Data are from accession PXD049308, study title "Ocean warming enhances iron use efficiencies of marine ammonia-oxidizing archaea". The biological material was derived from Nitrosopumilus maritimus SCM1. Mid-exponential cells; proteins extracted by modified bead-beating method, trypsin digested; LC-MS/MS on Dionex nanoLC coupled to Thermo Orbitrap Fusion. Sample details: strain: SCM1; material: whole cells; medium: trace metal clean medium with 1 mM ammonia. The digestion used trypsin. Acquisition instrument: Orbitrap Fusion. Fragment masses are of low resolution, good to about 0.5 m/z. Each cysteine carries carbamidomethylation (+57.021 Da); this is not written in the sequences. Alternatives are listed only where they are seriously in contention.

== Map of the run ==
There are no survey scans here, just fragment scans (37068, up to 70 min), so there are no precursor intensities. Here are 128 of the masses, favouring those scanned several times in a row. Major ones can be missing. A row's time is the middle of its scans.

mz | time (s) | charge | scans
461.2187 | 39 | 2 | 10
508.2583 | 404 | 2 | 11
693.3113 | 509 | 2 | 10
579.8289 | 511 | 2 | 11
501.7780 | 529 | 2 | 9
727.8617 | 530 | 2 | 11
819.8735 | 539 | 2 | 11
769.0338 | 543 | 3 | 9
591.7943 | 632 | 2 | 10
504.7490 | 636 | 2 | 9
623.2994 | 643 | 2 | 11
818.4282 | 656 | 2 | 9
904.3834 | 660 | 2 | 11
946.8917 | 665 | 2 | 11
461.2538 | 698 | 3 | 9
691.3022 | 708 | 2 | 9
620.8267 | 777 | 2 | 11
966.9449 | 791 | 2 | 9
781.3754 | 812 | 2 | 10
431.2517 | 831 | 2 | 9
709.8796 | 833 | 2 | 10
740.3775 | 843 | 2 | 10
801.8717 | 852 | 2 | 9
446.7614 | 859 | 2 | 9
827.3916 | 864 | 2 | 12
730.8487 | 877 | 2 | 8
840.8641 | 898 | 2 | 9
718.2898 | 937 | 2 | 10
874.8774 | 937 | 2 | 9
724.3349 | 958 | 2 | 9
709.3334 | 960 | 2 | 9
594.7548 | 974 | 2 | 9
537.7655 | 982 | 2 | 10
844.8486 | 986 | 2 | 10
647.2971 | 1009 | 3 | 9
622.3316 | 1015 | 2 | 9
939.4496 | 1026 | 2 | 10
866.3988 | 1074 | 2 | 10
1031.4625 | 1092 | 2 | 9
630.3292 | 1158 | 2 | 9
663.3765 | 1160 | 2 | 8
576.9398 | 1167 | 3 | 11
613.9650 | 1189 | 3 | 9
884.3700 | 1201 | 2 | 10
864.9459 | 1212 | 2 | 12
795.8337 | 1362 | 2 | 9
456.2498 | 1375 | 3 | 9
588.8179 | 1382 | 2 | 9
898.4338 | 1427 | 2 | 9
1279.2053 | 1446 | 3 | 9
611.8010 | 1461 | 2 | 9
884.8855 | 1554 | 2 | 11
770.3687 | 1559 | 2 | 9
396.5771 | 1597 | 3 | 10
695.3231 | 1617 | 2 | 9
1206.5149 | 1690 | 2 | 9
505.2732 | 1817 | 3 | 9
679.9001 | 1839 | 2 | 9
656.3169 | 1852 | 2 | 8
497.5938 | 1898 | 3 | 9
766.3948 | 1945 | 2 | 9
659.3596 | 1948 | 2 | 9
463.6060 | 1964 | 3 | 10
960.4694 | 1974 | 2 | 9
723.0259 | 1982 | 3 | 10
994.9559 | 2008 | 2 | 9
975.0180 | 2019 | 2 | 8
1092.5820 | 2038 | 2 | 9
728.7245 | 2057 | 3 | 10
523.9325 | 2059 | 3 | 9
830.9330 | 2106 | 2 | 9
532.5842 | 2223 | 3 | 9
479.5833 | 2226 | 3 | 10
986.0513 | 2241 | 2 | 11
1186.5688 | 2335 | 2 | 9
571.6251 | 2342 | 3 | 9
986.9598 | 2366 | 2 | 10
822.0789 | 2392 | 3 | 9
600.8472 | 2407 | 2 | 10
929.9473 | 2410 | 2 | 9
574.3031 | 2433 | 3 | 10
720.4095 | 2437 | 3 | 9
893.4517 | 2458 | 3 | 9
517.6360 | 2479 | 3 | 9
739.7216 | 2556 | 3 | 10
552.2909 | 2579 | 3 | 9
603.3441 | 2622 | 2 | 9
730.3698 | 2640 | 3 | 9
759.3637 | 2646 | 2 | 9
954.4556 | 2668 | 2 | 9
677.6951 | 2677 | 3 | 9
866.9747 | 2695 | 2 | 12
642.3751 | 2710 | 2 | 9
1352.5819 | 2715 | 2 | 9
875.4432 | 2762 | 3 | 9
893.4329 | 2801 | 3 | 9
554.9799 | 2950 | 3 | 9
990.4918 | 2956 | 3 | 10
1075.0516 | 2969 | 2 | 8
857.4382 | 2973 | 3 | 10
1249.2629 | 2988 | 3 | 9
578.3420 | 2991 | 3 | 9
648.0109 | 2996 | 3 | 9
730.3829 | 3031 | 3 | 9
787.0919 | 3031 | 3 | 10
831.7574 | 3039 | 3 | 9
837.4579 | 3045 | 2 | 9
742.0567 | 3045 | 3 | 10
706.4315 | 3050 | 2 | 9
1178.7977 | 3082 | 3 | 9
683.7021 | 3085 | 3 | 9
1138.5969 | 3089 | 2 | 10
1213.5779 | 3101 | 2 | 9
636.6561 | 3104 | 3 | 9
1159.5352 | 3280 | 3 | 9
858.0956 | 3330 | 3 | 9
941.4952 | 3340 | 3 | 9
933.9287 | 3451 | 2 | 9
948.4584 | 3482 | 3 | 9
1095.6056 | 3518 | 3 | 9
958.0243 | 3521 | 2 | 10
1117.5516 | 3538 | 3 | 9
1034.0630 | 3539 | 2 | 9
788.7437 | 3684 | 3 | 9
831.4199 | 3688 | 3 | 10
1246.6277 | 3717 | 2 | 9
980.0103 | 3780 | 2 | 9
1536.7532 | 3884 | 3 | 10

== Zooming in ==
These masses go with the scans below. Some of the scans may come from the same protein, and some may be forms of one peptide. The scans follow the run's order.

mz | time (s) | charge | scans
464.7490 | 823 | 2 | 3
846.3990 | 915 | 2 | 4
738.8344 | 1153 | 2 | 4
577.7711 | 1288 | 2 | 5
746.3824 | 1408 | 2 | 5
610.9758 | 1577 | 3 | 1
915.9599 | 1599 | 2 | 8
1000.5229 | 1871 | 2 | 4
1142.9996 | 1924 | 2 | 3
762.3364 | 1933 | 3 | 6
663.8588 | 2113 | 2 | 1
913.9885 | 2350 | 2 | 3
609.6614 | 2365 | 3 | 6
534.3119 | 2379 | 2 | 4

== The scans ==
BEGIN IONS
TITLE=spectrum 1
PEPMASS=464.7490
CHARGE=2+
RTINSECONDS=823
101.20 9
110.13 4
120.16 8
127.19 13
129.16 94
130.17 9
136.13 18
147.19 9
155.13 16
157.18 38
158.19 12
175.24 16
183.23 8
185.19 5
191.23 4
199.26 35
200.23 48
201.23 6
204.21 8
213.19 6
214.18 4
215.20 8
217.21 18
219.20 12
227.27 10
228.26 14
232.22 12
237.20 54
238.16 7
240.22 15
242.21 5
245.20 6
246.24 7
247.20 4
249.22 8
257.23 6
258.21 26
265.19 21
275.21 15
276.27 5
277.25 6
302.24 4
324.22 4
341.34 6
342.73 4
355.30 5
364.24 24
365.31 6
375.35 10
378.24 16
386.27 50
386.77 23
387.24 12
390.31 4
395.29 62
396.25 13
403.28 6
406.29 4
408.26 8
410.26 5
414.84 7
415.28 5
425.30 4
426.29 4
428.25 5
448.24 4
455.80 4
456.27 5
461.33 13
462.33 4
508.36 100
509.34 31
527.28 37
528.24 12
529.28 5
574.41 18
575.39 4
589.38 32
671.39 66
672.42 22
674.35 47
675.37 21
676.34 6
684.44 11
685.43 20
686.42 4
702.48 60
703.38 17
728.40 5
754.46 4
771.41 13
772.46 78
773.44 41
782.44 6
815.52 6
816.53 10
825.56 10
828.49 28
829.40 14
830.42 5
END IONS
Candidate: GVTYIYGR (prob. 99%)
Source protein: Vinylacetyl-CoA Delta-isomerase (Nmar_0207, A9A1Y2)
Assignments: 129.16: a2 | 136.13: imm. Y | 157.18: b2 | 175.24: y1 | 215.20: y2-NH3 | 232.22: y2 | 240.22: b3-H2O | 258.21: b3 | 378.24: y3-NH3 | 386.77: y6++ | 395.29: y3 | 396.25: y3 isotope | 403.28: b4-H2O | 508.36: y4 | 509.34: y4 isotope | 671.39: y5 | 672.42: y5 isotope | 772.46: y6 | 773.44: y6 isotope

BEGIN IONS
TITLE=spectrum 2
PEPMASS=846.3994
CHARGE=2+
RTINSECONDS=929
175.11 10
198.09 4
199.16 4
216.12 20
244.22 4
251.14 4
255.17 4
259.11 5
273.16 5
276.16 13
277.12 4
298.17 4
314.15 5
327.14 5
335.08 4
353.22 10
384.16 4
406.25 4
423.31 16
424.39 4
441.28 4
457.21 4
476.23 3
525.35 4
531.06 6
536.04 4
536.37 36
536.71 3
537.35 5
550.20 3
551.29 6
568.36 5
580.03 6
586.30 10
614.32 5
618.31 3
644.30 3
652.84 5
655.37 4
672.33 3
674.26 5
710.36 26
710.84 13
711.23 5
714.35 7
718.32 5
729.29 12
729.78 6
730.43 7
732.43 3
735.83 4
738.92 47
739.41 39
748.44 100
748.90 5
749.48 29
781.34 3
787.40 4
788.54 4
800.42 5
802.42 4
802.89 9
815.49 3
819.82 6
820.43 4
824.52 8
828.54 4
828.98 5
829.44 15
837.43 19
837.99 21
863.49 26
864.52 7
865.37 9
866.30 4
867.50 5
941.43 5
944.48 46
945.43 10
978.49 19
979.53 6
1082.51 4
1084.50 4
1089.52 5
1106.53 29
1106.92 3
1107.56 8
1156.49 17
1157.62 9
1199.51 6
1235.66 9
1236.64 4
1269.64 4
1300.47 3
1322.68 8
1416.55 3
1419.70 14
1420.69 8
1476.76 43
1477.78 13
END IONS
Candidate: SKGPSEQDDPDLFTR (prob. 99%)
Source protein: Vinylacetyl-CoA Delta-isomerase (Nmar_0207, A9A1Y2)
Assignments: 175.11: y1 | 198.09: b2-H2O | 199.16: b2-NH3 | 216.12: b2 | 255.17: b3-H2O | 259.11: y2-NH3 | 273.16: b3 | 276.16: y2 | 353.22: b4-NH3 | 406.25: y3-NH3 | 423.31: y3 | 424.39: y3 isotope | 457.21: b5 | 536.37: y4 | 568.36: b6-H2O | 586.30: b6 | 618.31: y10++ | 710.36: y12++ | 714.35: b7 | 738.92: y13++ | 748.44: y6 | 802.89: y14++ | 829.44: b8 | 837.43: parent-H2O++ | 863.49: y7 | 864.52: y7 isotope | 944.48: b9 | 945.43: b9 isotope | 978.49: y8 | 979.53: y8 isotope | 1089.52: y9-NH3 | 1106.53: y9 | 1156.49: b11 | 1157.62: b11 isotope | 1235.66: y10 | 1236.64: y10 isotope | 1269.64: b12 | 1322.68: y11 | 1419.70: y12 | 1420.69: y12 isotope | 1476.76: y13 | 1477.78: y13 isotope

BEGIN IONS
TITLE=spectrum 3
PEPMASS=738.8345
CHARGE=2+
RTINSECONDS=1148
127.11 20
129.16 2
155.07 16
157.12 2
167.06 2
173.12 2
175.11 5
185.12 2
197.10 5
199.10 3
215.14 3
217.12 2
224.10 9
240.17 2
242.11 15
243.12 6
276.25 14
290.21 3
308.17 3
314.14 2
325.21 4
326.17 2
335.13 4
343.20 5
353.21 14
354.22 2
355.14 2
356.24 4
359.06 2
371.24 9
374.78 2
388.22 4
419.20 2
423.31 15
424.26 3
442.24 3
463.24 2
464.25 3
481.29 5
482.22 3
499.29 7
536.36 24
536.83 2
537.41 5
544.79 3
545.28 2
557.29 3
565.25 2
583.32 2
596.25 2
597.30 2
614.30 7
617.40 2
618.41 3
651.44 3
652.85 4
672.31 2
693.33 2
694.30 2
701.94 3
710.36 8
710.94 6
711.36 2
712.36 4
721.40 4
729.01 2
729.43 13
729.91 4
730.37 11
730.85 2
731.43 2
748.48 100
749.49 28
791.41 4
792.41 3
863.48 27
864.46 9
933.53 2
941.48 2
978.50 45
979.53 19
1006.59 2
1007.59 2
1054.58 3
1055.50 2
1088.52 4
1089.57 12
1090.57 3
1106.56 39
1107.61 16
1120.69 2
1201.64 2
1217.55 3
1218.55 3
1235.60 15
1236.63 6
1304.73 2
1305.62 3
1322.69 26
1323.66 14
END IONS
Compared with scan 2, this peptide measures about 215.13 Da lighter. Recurring here: scan 2's y6, y7, y8, y9, y10, y10++, y11 and y12++. Moved by the same mass: scan 2's b5 to 242.11 (b3 here), b6 to 371.24 (b4 here), b7 to 499.29 (b5 here), b8 to 614.30 (b6 here), b9 to 729.43 (b7 here).
Candidate: GPSEQDDPDLFTR (prob. 99%)
Source protein: Vinylacetyl-CoA Delta-isomerase (Nmar_0207, A9A1Y2)
Assignments: 127.11: a2 | 155.07: b2 | 157.12: y1-H2O | 175.11: y1 | 224.10: b3-H2O | 242.11: b3 | 276.25: y2 | 343.20: a4 | 353.21: b4-H2O | 371.24: b4 | 423.31: y3 | 424.26: y3 isotope | 481.29: b5-H2O | 499.29: b5 | 536.36: y4 | 596.25: b6-H2O | 614.30: b6 | 618.41: y10++ | 651.44: y5 | 710.36: y12++ | 712.36: b7-NH3 | 729.43: b7 | 729.91: parent-H2O++ | 748.48: y6 | 749.49: y6 isotope | 863.48: y7 | 864.46: y7 isotope | 941.48: b9 | 978.50: y8 | 979.53: y8 isotope | 1054.58: b10 | 1055.50: b10 isotope | 1088.52: y9-H2O | 1089.57: y9-NH3 | 1090.57: y9-NH3 isotope | 1106.56: y9 | 1107.61: y9 isotope | 1201.64: b11 | 1217.55: y10-H2O | 1218.55: y10-NH3 | 1235.60: y10 | 1236.63: y10 isotope | 1304.73: y11-H2O | 1305.62: y11-NH3 | 1322.69: y11 | 1323.66: y11 isotope

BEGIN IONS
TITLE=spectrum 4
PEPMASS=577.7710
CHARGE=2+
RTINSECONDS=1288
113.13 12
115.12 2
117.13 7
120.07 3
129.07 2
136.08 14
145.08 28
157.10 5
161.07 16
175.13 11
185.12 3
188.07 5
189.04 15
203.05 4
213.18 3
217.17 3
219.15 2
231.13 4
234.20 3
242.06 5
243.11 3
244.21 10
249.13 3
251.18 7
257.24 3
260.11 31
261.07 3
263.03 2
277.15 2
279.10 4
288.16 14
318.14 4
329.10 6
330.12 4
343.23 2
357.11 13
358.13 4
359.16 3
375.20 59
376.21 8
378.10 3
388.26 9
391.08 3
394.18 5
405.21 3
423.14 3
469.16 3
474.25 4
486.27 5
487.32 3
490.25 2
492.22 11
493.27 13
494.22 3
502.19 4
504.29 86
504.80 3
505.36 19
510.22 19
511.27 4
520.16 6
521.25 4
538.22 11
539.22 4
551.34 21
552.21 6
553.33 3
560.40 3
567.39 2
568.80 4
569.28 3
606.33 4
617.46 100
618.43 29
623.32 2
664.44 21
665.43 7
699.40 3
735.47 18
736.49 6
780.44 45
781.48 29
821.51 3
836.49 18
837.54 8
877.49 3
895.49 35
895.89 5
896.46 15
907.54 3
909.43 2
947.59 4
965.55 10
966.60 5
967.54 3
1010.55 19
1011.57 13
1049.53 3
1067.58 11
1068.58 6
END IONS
Candidate: SGDDYIESLR (prob. 99%)
Source protein: Vinylacetyl-CoA Delta-isomerase (Nmar_0207, A9A1Y2)
Assignments: 117.13: a2 | 136.08: imm. Y | 145.08: b2 | 157.10: y1-H2O | 175.13: y1 | 242.06: b3-H2O | 260.11: b3 | 288.16: y2 | 357.11: b4-H2O | 358.13: b4-H2O isotope | 375.20: y3 or b4 | 486.27: y4-H2O | 504.29: y4 | 510.22: a5 | 520.16: b5-H2O | 538.22: b5 | 539.22: b5 isotope | 617.46: y5 | 618.43: y5 isotope | 623.32: a6 | 780.44: y6 | 781.48: y6 isotope | 877.49: y7-H2O | 895.49: y7 | 1010.55: y8 | 1011.57: y8 isotope | 1049.53: y9-H2O | 1067.58: y9 | 1068.58: y9 isotope

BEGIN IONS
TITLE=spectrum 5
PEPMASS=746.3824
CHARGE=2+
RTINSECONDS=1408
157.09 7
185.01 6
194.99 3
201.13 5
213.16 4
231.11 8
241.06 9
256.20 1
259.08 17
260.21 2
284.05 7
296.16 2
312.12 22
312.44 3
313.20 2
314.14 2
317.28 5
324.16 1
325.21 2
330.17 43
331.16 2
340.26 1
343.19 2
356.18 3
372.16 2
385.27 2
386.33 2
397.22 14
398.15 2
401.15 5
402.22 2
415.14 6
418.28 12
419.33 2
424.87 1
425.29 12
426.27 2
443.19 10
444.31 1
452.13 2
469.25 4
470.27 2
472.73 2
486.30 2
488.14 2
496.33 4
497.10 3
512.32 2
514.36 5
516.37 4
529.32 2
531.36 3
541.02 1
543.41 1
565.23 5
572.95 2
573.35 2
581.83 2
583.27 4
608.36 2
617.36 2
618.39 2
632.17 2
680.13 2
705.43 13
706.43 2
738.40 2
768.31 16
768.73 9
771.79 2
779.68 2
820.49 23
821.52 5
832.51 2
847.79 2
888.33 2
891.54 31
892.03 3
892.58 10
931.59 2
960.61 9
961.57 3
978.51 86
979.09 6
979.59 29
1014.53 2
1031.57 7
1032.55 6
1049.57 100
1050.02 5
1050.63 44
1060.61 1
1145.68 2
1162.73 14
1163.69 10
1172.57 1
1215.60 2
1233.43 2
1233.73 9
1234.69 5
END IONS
Candidate: EEALASADSSITGLK (prob. 99%)
Source protein: Vinylacetyl-CoA Delta-isomerase (Nmar_0207, A9A1Y2)
Assignments: 231.11: a2 | 241.06: b2-H2O | 259.08: b2 | 312.12: b3-H2O | 317.28: y3 | 330.17: b3 | 415.14: a4 | 418.28: y4 | 419.33: y4 isotope | 425.29: b4-H2O | 426.27: b4-H2O isotope | 443.19: b4 | 444.31: b4 isotope | 486.30: a5 | 496.33: b5-H2O | 531.36: y5 | 573.35: a6 | 581.83: y12++ | 583.27: b6-H2O | 705.43: y7 | 706.43: y7 isotope | 820.49: y8 | 821.52: y8 isotope | 891.54: y9 | 960.61: y10-H2O | 978.51: y10 | 1031.57: y11-H2O | 1049.57: y11 | 1162.73: y12 | 1163.69: y12 isotope | 1233.73: y13 | 1234.69: y13 isotope

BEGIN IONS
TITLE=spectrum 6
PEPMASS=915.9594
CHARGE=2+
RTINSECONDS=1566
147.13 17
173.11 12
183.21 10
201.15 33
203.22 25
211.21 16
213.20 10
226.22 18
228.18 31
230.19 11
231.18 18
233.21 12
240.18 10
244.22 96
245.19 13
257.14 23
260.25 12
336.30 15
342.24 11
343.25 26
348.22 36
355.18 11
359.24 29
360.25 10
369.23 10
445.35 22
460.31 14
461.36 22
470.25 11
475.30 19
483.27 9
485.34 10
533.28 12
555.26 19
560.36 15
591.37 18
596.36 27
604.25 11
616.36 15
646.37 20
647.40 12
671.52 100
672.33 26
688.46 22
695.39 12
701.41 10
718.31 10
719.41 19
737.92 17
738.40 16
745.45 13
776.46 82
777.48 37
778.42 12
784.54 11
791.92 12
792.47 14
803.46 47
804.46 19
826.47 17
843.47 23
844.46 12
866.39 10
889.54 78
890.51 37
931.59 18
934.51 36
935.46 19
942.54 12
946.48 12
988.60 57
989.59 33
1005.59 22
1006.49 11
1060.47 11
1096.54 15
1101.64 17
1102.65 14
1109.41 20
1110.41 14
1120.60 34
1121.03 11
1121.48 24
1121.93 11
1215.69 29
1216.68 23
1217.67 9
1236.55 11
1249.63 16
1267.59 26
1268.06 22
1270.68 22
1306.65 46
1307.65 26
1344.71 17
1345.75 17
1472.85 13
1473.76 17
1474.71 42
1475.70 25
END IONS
Candidate: MVQQENLVIGGAMTDPK (prob. 99%)
Source protein: Vinylacetyl-CoA Delta-isomerase (Nmar_0207, A9A1Y2)
Assignments: 147.13: y1 | 203.22: a2 | 213.20: b2-H2O | 226.22: y2-H2O | 231.18: b2 | 244.22: y2 | 342.24: b3-NH3 or y3-NH3 | 359.24: b3 or y3 | 445.35: y9++ | 460.31: y4 | 470.25: b4-NH3 | 591.37: y5 | 616.36: b5 | 701.41: y7-H2O | 719.41: y7 | 776.46: y8 | 777.48: y8 isotope | 826.47: b7-NH3 | 843.47: b7 | 844.46: b7 isotope | 889.54: y9 | 890.51: y9 isotope | 942.54: b8 | 988.60: y10 | 989.59: y10 isotope | 1101.64: y11 | 1102.65: y11 isotope | 1215.69: y12 | 1216.68: y12 isotope | 1344.71: y13 | 1345.75: y13 isotope | 1472.85: y14 or b14

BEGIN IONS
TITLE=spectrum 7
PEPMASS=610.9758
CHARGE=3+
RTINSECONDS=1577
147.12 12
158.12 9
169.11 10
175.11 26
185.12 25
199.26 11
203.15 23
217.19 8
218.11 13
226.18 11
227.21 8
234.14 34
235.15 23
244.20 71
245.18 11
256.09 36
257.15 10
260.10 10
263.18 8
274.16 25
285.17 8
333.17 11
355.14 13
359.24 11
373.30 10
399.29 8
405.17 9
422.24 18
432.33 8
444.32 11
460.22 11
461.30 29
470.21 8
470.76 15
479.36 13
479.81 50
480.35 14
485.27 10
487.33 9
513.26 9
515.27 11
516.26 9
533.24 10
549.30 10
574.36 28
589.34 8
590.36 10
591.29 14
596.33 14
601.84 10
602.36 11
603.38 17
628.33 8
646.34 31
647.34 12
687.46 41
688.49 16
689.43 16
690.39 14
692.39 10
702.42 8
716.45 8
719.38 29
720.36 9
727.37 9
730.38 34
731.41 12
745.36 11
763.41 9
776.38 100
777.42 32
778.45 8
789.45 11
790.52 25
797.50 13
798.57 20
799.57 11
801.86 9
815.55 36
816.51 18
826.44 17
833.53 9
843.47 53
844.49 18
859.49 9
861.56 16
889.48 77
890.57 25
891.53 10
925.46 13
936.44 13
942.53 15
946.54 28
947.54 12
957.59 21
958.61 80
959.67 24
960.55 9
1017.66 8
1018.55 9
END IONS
Same neutral mass as scan 6, at another charge and at about the same time. Recurring here: scan 6's b8, y1, y2, y4, y5, y7, y8 and y9.
Candidate: MVQQENLVIGGAMTDPK (prob. 99%)
Source protein: Vinylacetyl-CoA Delta-isomerase (Nmar_0207, A9A1Y2)
Assignments: 147.12: y1 | 203.15: a2 | 226.18: y2-H2O | 244.20: y2 | 359.24: y3 or b3 | 460.22: y4 | 470.21: b4-NH3 | 487.33: b4 | 591.29: y5 | 719.38: y7 | 720.36: y7 isotope | 730.38: b6 | 731.41: b6 isotope | 776.38: y8 | 777.42: y8 isotope | 826.44: b7-NH3 | 843.47: b7 | 844.49: b7 isotope | 889.48: y9 | 890.57: y9 isotope | 942.53: b8

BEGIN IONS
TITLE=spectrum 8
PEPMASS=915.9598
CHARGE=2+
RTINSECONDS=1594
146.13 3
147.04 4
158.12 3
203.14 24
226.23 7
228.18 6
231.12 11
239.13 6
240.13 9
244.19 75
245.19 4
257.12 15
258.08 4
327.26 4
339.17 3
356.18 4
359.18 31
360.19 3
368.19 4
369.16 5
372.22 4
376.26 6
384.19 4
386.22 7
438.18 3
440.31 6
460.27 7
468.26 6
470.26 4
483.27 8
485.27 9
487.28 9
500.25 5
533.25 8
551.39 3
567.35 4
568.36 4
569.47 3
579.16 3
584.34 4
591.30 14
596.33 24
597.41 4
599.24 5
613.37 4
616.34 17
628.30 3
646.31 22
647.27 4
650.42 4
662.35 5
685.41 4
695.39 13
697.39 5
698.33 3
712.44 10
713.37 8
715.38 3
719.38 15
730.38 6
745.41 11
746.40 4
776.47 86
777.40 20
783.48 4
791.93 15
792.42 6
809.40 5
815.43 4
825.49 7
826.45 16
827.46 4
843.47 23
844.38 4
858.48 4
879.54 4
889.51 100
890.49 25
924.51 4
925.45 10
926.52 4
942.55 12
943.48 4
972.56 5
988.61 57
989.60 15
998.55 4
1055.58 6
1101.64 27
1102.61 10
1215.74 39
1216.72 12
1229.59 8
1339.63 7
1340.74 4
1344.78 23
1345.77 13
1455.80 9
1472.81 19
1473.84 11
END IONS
The same neutral mass as scan 7, in a different charge state and at about the same time. The peaks in common include that scan's b8, y1, y2, y4, y5, y7, y8 and y9.
Candidate: MVQQENLVIGGAMTDPK (prob. 99%)
Source protein: Vinylacetyl-CoA Delta-isomerase (Nmar_0207, A9A1Y2)
Assignments: 147.04: y1 | 203.14: a2 | 226.23: y2-H2O | 231.12: b2 | 244.19: y2 | 359.18: y3 or b3 | 460.27: y4 | 470.26: b4-NH3 | 487.28: b4 | 551.39: y11++ | 591.30: y5 | 599.24: b5-NH3 | 616.34: b5 | 662.35: y6 | 712.44: b6-H2O | 719.38: y7 | 730.38: b6 | 776.47: y8 | 777.40: y8 isotope | 791.93: y15-H2O++ | 815.43: a7 | 825.49: b7-H2O | 826.45: b7-NH3 | 827.46: b7-NH3 isotope | 843.47: b7 | 844.38: b7 isotope | 889.51: y9 | 890.49: y9 isotope | 924.51: b8-H2O | 925.45: b8-NH3 | 926.52: b8-NH3 isotope | 942.55: b8 | 943.48: b8 isotope | 988.61: y10 | 989.60: y10 isotope | 1055.58: b9 | 1101.64: y11 | 1102.61: y11 isotope | 1215.74: y12 | 1216.72: y12 isotope | 1344.78: y13 | 1345.77: y13 isotope | 1455.80: b14-NH3 or y14-NH3 | 1472.81: y14 or b14

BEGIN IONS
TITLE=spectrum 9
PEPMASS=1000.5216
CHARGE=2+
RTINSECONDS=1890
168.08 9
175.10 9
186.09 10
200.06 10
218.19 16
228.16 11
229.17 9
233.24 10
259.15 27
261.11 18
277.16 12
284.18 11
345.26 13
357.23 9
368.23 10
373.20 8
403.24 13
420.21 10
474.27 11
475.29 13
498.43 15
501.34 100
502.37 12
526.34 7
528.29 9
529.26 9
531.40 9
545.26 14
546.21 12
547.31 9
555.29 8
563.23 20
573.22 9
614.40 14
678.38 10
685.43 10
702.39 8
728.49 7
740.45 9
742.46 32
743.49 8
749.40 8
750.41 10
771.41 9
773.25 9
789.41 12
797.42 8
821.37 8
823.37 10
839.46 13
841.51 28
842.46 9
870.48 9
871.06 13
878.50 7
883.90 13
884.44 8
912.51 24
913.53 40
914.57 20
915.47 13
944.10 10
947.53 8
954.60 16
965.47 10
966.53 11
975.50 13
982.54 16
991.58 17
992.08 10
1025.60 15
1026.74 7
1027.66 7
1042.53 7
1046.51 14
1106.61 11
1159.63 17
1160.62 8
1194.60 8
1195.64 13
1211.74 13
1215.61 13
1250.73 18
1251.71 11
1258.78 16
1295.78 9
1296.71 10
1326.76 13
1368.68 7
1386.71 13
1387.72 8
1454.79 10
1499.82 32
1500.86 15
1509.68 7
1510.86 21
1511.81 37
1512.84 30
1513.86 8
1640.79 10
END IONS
Candidate: LTESDKDWAIVGAIPADAK (prob. 99%)
Source protein: Vinylacetyl-CoA Delta-isomerase (Nmar_0207, A9A1Y2)
Assignments: 218.19: y2 | 403.24: a4 | 501.34: y5 | 502.37: y5 isotope | 528.29: b5-H2O | 614.40: y6 | 685.43: y7 | 742.46: y8 | 743.49: y8 isotope | 771.41: b7-H2O | 789.41: b7 | 841.51: y9 | 842.46: y9 isotope | 884.44: y17-H2O++ | 944.10: y18++ | 947.53: a8 | 954.60: y10 | 975.50: b8 | 991.58: parent-H2O++ | 1025.60: y11 | 1026.74: y11 isotope | 1046.51: b9 | 1159.63: b10 | 1160.62: b10 isotope | 1194.60: y12-NH3 | 1211.74: y12 | 1258.78: b11 | 1326.76: y13 | 1368.68: b13-H2O | 1386.71: b13 | 1387.72: b13 isotope | 1454.79: y14 | 1499.82: b14 | 1500.86: b14 isotope

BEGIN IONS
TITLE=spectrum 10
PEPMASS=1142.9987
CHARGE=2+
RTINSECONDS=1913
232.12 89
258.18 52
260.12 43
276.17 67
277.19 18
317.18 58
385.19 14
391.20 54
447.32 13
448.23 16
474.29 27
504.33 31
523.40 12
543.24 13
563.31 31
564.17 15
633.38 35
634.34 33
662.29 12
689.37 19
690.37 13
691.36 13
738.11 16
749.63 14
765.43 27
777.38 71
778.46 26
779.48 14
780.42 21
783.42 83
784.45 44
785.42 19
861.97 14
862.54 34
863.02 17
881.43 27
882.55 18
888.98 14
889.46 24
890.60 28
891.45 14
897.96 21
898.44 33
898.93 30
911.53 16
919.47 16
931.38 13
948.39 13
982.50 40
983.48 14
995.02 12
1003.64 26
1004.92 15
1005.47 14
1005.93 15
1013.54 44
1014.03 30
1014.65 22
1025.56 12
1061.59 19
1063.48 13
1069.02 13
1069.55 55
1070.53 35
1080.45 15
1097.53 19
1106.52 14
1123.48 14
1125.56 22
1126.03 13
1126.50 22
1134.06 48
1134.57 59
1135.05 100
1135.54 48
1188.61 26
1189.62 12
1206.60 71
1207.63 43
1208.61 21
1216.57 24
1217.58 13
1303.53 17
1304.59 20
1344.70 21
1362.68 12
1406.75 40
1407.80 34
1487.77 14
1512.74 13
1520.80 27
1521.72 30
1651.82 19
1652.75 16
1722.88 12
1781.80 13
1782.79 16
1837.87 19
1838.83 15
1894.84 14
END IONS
Candidate: CVGMDAMNSLHSTTFEIDEK (prob. 99%)
Source protein: Vinylacetyl-CoA Delta-isomerase (Nmar_0207, A9A1Y2)
Assignments: 232.12: a2 | 258.18: y2-H2O | 260.12: b2 | 276.17: y2 | 317.18: b3 | 391.20: y3 | 448.23: b4 | 504.33: y4 | 563.31: b5 | 564.17: b5 isotope | 633.38: y5 | 765.43: b7 | 780.42: y6 | 861.97: y15++ | 881.43: y7 | 882.55: y7 isotope | 919.47: y16++ | 948.39: b9-H2O | 982.50: y8 | 983.48: y8 isotope | 1013.54: y18++ | 1069.55: y9 | 1070.53: y9 isotope | 1134.06: parent-H2O++ | 1188.61: y10-H2O | 1206.60: y10 | 1207.63: y10 isotope | 1216.57: b11 | 1217.58: b11 isotope | 1303.53: b12 | 1406.75: y12 | 1407.80: y12 isotope | 1520.80: y13 | 1521.72: y13 isotope | 1651.82: y14 | 1722.88: y15 | 1781.80: b16 | 1782.79: b16 isotope | 1837.87: y16 | 1838.83: y16 isotope | 1894.84: b17

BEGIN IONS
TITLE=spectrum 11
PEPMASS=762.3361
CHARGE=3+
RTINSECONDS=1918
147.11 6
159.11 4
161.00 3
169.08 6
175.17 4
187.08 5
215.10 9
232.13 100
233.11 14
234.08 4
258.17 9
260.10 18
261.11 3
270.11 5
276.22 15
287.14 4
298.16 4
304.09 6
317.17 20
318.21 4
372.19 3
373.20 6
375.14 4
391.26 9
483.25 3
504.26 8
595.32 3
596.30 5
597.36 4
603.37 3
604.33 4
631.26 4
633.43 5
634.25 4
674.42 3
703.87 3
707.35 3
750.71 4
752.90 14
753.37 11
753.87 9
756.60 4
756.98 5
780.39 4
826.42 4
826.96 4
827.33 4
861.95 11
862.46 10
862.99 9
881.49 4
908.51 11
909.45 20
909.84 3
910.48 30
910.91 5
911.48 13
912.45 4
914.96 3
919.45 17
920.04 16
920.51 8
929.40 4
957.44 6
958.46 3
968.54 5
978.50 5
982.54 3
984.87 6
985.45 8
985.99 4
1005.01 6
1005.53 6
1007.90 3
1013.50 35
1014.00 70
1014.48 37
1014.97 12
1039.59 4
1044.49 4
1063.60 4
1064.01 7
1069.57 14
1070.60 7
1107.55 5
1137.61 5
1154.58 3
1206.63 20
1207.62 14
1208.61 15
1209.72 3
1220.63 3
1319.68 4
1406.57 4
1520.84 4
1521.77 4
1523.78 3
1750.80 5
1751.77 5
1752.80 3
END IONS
Same neutral mass as scan 10, at another charge and at about the same time. The peaks in common include scan 10's y7, y8, y9, y10, y13, y15++, y16++ and y18++.
Candidate: CVGMDAMNSLHSTTFEIDEK (prob. 99%)
Source protein: Vinylacetyl-CoA Delta-isomerase (Nmar_0207, A9A1Y2)
Assignments: 147.11: y1 | 232.13: a2 | 258.17: y2-H2O | 260.10: b2 | 276.22: y2 | 317.17: b3 | 373.20: y3-H2O | 391.26: y3 | 504.26: y4 | 633.43: y5 | 703.87: y12++ | 753.37: b14++ | 780.39: y6 | 826.42: y14++ | 861.95: y15++ | 881.49: y7 | 910.48: y16-H2O++ | 919.45: y16++ | 982.54: y8 | 1005.53: b18++ | 1013.50: y18++ | 1069.57: y9 | 1070.60: y9 isotope | 1206.63: y10 | 1207.62: y10 isotope | 1319.68: y11 | 1520.84: y13

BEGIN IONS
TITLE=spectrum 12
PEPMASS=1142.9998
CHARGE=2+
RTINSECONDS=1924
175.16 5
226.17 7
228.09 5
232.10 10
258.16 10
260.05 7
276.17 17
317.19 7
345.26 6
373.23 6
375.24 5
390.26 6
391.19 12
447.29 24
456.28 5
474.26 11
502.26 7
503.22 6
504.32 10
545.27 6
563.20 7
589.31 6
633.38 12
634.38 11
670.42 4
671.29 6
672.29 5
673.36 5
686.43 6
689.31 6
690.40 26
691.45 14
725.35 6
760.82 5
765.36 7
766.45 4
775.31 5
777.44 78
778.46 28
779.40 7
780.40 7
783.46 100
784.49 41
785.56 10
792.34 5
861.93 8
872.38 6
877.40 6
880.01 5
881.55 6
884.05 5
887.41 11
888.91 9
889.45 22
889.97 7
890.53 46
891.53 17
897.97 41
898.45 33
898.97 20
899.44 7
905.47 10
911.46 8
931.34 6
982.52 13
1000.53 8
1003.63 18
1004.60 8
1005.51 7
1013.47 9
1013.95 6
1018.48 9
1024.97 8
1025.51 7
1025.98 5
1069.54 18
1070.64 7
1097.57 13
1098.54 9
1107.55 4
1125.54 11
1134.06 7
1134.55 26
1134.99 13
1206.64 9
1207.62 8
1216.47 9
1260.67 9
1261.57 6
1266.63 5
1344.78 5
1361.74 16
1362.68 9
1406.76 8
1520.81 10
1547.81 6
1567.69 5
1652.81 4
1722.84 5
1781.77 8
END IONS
Same neutral mass as scan 11, in a different charge state and at about the same time. Shared peaks include scan 11's y6, y7, y8, y9, y10, y13, y15++ and y18++.
Candidate: CVGMDAMNSLHSTTFEIDEK (prob. 99%)
Source protein: Vinylacetyl-CoA Delta-isomerase (Nmar_0207, A9A1Y2)
Assignments: 232.10: a2 | 258.16: y2-H2O | 260.05: b2 | 276.17: y2 | 317.19: b3 | 373.23: y3-H2O | 391.19: y3 | 504.32: y4 | 545.27: b5-H2O | 563.20: b5 | 633.38: y5 | 760.82: y13++ | 765.36: b7 | 780.40: y6 | 861.93: y15++ | 881.55: y7 | 982.52: y8 | 1013.47: y18++ | 1069.54: y9 | 1070.64: y9 isotope | 1134.06: parent-H2O++ | 1206.64: y10 | 1207.62: y10 isotope | 1216.47: b11 | 1406.76: y12 | 1520.81: y13 | 1652.81: b15 | 1722.84: y15 | 1781.77: b16

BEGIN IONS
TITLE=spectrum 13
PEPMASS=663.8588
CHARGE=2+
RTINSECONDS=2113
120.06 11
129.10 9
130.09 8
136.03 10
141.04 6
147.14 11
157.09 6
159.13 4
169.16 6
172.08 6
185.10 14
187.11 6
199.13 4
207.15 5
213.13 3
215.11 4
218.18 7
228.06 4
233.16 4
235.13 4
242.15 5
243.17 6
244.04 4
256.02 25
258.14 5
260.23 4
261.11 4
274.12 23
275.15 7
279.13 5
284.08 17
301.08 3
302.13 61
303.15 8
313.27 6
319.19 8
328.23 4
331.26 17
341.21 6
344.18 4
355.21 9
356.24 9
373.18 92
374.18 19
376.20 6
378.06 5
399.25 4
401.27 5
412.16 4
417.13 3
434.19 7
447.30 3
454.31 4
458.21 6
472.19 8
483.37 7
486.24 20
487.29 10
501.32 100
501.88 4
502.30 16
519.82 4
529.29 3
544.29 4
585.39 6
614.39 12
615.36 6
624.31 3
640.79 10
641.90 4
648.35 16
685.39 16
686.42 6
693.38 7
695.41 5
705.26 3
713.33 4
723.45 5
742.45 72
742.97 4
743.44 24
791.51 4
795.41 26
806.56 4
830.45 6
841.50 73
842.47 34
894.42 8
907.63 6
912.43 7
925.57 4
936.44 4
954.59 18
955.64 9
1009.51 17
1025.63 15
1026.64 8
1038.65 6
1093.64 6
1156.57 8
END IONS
Against scan 9, the neutral mass is about 673.33 Da lighter. Recurring here: that scan's y2, y5, y6, y7, y8, y9, y10 and y11. Shifted by that mass: that scan's b8 to 302.13 (b2 here), b9 to 373.18 (b3 here), b10 to 486.24 (b4 here), b11 to 585.39 (b5 here), b13 to 713.33 (b7 here).
Candidate: DWAIVGAIPADAK (prob. 99%)
Source protein: Vinylacetyl-CoA Delta-isomerase (Nmar_0207, A9A1Y2)
Assignments: 129.10: y1-H2O | 147.14: y1 | 159.13: imm. W | 218.18: y2 | 274.12: a2 | 284.08: b2-H2O | 302.13: b2 | 355.21: b3-H2O | 373.18: b3 | 374.18: b3 isotope | 458.21: a4 | 483.37: y5-H2O | 486.24: b4 | 501.32: y5 | 585.39: b5 | 614.39: y6 | 624.31: b6-H2O | 685.39: y7 | 686.42: y7 isotope | 695.41: b7-H2O | 713.33: b7 | 742.45: y8 | 841.50: y9 | 842.47: y9 isotope | 954.59: y10 | 955.64: y10 isotope | 1025.63: y11 | 1026.64: y11 isotope

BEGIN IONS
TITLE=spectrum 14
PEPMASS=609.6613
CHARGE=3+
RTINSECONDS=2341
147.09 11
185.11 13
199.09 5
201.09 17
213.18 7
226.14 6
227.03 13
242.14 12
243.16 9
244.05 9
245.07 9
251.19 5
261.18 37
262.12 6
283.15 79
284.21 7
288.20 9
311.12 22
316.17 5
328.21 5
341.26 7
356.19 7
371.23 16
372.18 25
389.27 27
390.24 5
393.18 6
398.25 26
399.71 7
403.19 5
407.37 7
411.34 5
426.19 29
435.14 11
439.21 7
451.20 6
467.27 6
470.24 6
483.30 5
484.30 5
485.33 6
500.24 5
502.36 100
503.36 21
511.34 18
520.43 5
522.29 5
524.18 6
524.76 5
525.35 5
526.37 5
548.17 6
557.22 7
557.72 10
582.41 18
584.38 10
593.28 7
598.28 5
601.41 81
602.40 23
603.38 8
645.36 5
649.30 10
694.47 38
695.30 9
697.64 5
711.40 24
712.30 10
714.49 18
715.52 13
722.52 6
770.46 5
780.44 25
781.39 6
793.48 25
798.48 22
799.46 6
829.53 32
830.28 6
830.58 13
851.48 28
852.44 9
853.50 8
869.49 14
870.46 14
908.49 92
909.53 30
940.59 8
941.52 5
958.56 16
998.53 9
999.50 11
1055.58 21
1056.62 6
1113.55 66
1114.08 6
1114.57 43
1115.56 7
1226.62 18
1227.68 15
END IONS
Candidate: FLHIAESAEDLVLQNK (prob. 99%)
Source protein: Vinylacetyl-CoA Delta-isomerase (Nmar_0207, A9A1Y2)
Assignments: 147.09: y1 | 261.18: y2 or b2 | 356.19: b6++ | 371.23: y3-H2O | 372.18: y3-NH3 | 389.27: y3 | 390.24: y3 isotope | 398.25: b3 | 399.71: b7++ | 435.14: b8++ | 483.30: a4 | 485.33: y4-NH3 | 502.36: y4 | 503.36: y4 isotope | 511.34: b4 | 557.72: b10++ | 582.41: b5 | 584.38: y5-NH3 | 601.41: y5 | 602.40: y5 isotope | 711.40: b6 | 712.30: b6 isotope | 714.49: y6 | 770.46: a7 | 780.44: b7-H2O | 781.39: b7-H2O isotope | 798.48: b7 | 799.46: b7 isotope | 829.53: y7 | 851.48: b8-H2O | 852.44: b8-H2O isotope | 869.49: b8 | 958.56: y8 | 998.53: b9 | 1113.55: b10 | 1226.62: b11 | 1227.68: b11 isotope

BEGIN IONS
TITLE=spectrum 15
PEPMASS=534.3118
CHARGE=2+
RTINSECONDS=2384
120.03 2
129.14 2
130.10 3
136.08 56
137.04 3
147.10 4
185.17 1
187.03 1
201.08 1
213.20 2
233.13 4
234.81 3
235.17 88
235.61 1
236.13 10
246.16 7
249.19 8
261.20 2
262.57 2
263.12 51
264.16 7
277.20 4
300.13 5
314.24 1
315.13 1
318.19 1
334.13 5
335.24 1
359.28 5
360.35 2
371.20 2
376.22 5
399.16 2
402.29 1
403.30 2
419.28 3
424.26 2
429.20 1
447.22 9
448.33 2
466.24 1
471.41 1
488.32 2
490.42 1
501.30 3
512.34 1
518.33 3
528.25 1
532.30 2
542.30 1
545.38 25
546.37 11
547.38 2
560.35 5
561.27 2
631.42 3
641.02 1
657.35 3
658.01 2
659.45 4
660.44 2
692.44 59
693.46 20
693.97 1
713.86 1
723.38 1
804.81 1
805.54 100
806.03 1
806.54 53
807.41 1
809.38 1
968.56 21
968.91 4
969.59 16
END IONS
Candidate: VYLFGELVK (prob. 99%)
Source protein: Vinylacetyl-CoA Delta-isomerase (Nmar_0207, A9A1Y2)
Assignments: 120.03: imm. F | 129.14: y1-H2O | 130.10: y1-NH3 | 136.08: imm. Y | 147.10: y1 | 235.17: a2 | 246.16: y2 | 263.12: b2 | 359.28: y3 | 360.35: y3 isotope | 376.22: b3 | 403.30: y7++ | 545.38: y5 | 546.37: y5 isotope | 692.44: y6 | 693.46: y6 isotope | 805.54: y7 | 968.56: y8

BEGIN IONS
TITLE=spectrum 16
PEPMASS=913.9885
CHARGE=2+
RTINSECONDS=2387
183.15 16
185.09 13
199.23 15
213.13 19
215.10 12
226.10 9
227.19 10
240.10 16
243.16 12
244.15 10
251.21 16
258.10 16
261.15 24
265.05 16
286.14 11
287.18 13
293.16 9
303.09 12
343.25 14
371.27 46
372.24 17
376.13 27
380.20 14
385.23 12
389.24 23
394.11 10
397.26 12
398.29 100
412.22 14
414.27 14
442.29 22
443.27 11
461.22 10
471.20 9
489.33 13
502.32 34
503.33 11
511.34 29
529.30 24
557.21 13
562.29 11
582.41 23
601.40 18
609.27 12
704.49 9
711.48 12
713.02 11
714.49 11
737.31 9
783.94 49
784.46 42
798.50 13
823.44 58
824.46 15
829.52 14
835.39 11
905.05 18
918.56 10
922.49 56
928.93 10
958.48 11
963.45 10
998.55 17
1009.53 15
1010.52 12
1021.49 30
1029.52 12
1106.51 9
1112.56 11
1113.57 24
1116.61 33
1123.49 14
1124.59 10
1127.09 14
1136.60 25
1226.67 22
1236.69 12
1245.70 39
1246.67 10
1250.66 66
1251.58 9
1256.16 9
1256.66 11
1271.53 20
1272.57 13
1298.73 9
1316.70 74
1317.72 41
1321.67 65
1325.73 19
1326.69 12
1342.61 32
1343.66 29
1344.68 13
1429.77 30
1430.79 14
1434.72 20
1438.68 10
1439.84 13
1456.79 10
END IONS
The same neutral mass as scan 14, in a different charge state. Recurring here: that scan's b10, b11, y3, y4, y5, y6, y7 and y8.
Candidate: FLHIAESAEDLVLQNK (prob. 99%)
Source protein: Vinylacetyl-CoA Delta-isomerase (Nmar_0207, A9A1Y2)
Assignments: 243.16: b2-H2O or y2-H2O | 261.15: y2 or b2 | 371.27: y3-H2O | 380.20: b3-H2O | 389.24: y3 | 398.29: b3 | 502.32: y4 | 503.33: y4 isotope | 511.34: b4 | 582.41: b5 | 601.40: y5 | 711.48: b6 | 714.49: y6 | 783.94: y14++ or b14++ | 798.50: b7 | 829.52: y7 | 905.05: parent-H2O++ | 958.48: y8 | 998.55: b9 | 1029.52: y9 | 1113.57: b10 | 1116.61: y10 | 1226.67: b11 | 1245.70: y11 | 1246.67: y11 isotope | 1316.70: y12 | 1317.72: y12 isotope | 1325.73: b12 | 1326.69: b12 isotope | 1429.77: y13 | 1430.79: y13 isotope

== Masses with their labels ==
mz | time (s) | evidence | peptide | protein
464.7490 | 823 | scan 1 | GVTYIYGR | Vinylacetyl-CoA Delta-isomerase (A9A1Y2)
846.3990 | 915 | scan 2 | SKGPSEQDDPDLFTR | Vinylacetyl-CoA Delta-isomerase (A9A1Y2)
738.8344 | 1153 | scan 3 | GPSEQDDPDLFTR | Vinylacetyl-CoA Delta-isomerase (A9A1Y2)
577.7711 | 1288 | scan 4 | SGDDYIESLR | Vinylacetyl-CoA Delta-isomerase (A9A1Y2)
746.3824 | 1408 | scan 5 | EEALASADSSITGLK | Vinylacetyl-CoA Delta-isomerase (A9A1Y2)
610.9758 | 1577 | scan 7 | MVQQENLVIGGAMTDPK | Vinylacetyl-CoA Delta-isomerase (A9A1Y2)
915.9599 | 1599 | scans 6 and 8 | MVQQENLVIGGAMTDPK | Vinylacetyl-CoA Delta-isomerase (A9A1Y2)
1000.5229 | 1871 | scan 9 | LTESDKDWAIVGAIPADAK | Vinylacetyl-CoA Delta-isomerase (A9A1Y2)
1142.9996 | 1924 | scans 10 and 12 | CVGMDAMNSLHSTTFEIDEK | Vinylacetyl-CoA Delta-isomerase (A9A1Y2)
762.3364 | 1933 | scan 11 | CVGMDAMNSLHSTTFEIDEK | Vinylacetyl-CoA Delta-isomerase (A9A1Y2)
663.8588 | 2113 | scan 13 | DWAIVGAIPADAK | Vinylacetyl-CoA Delta-isomerase (A9A1Y2)
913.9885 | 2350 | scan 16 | FLHIAESAEDLVLQNK | Vinylacetyl-CoA Delta-isomerase (A9A1Y2)
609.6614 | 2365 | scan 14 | FLHIAESAEDLVLQNK | Vinylacetyl-CoA Delta-isomerase (A9A1Y2)
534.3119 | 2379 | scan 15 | VYLFGELVK | Vinylacetyl-CoA Delta-isomerase (A9A1Y2)

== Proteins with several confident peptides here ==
- Scans 1, 2, 3, 4, 5, 6, 7, 8, 9, 10, 11, 12, 13, 14, 15 and 16: 11 peptides of Vinylacetyl-CoA Delta-isomerase (Nmar_0207, A9A1Y2). These scans cover residues 10-19, 25-33, 58-72, 76-91, 107-126, 141-157, 161-175 and 210-236 of its 508 residues.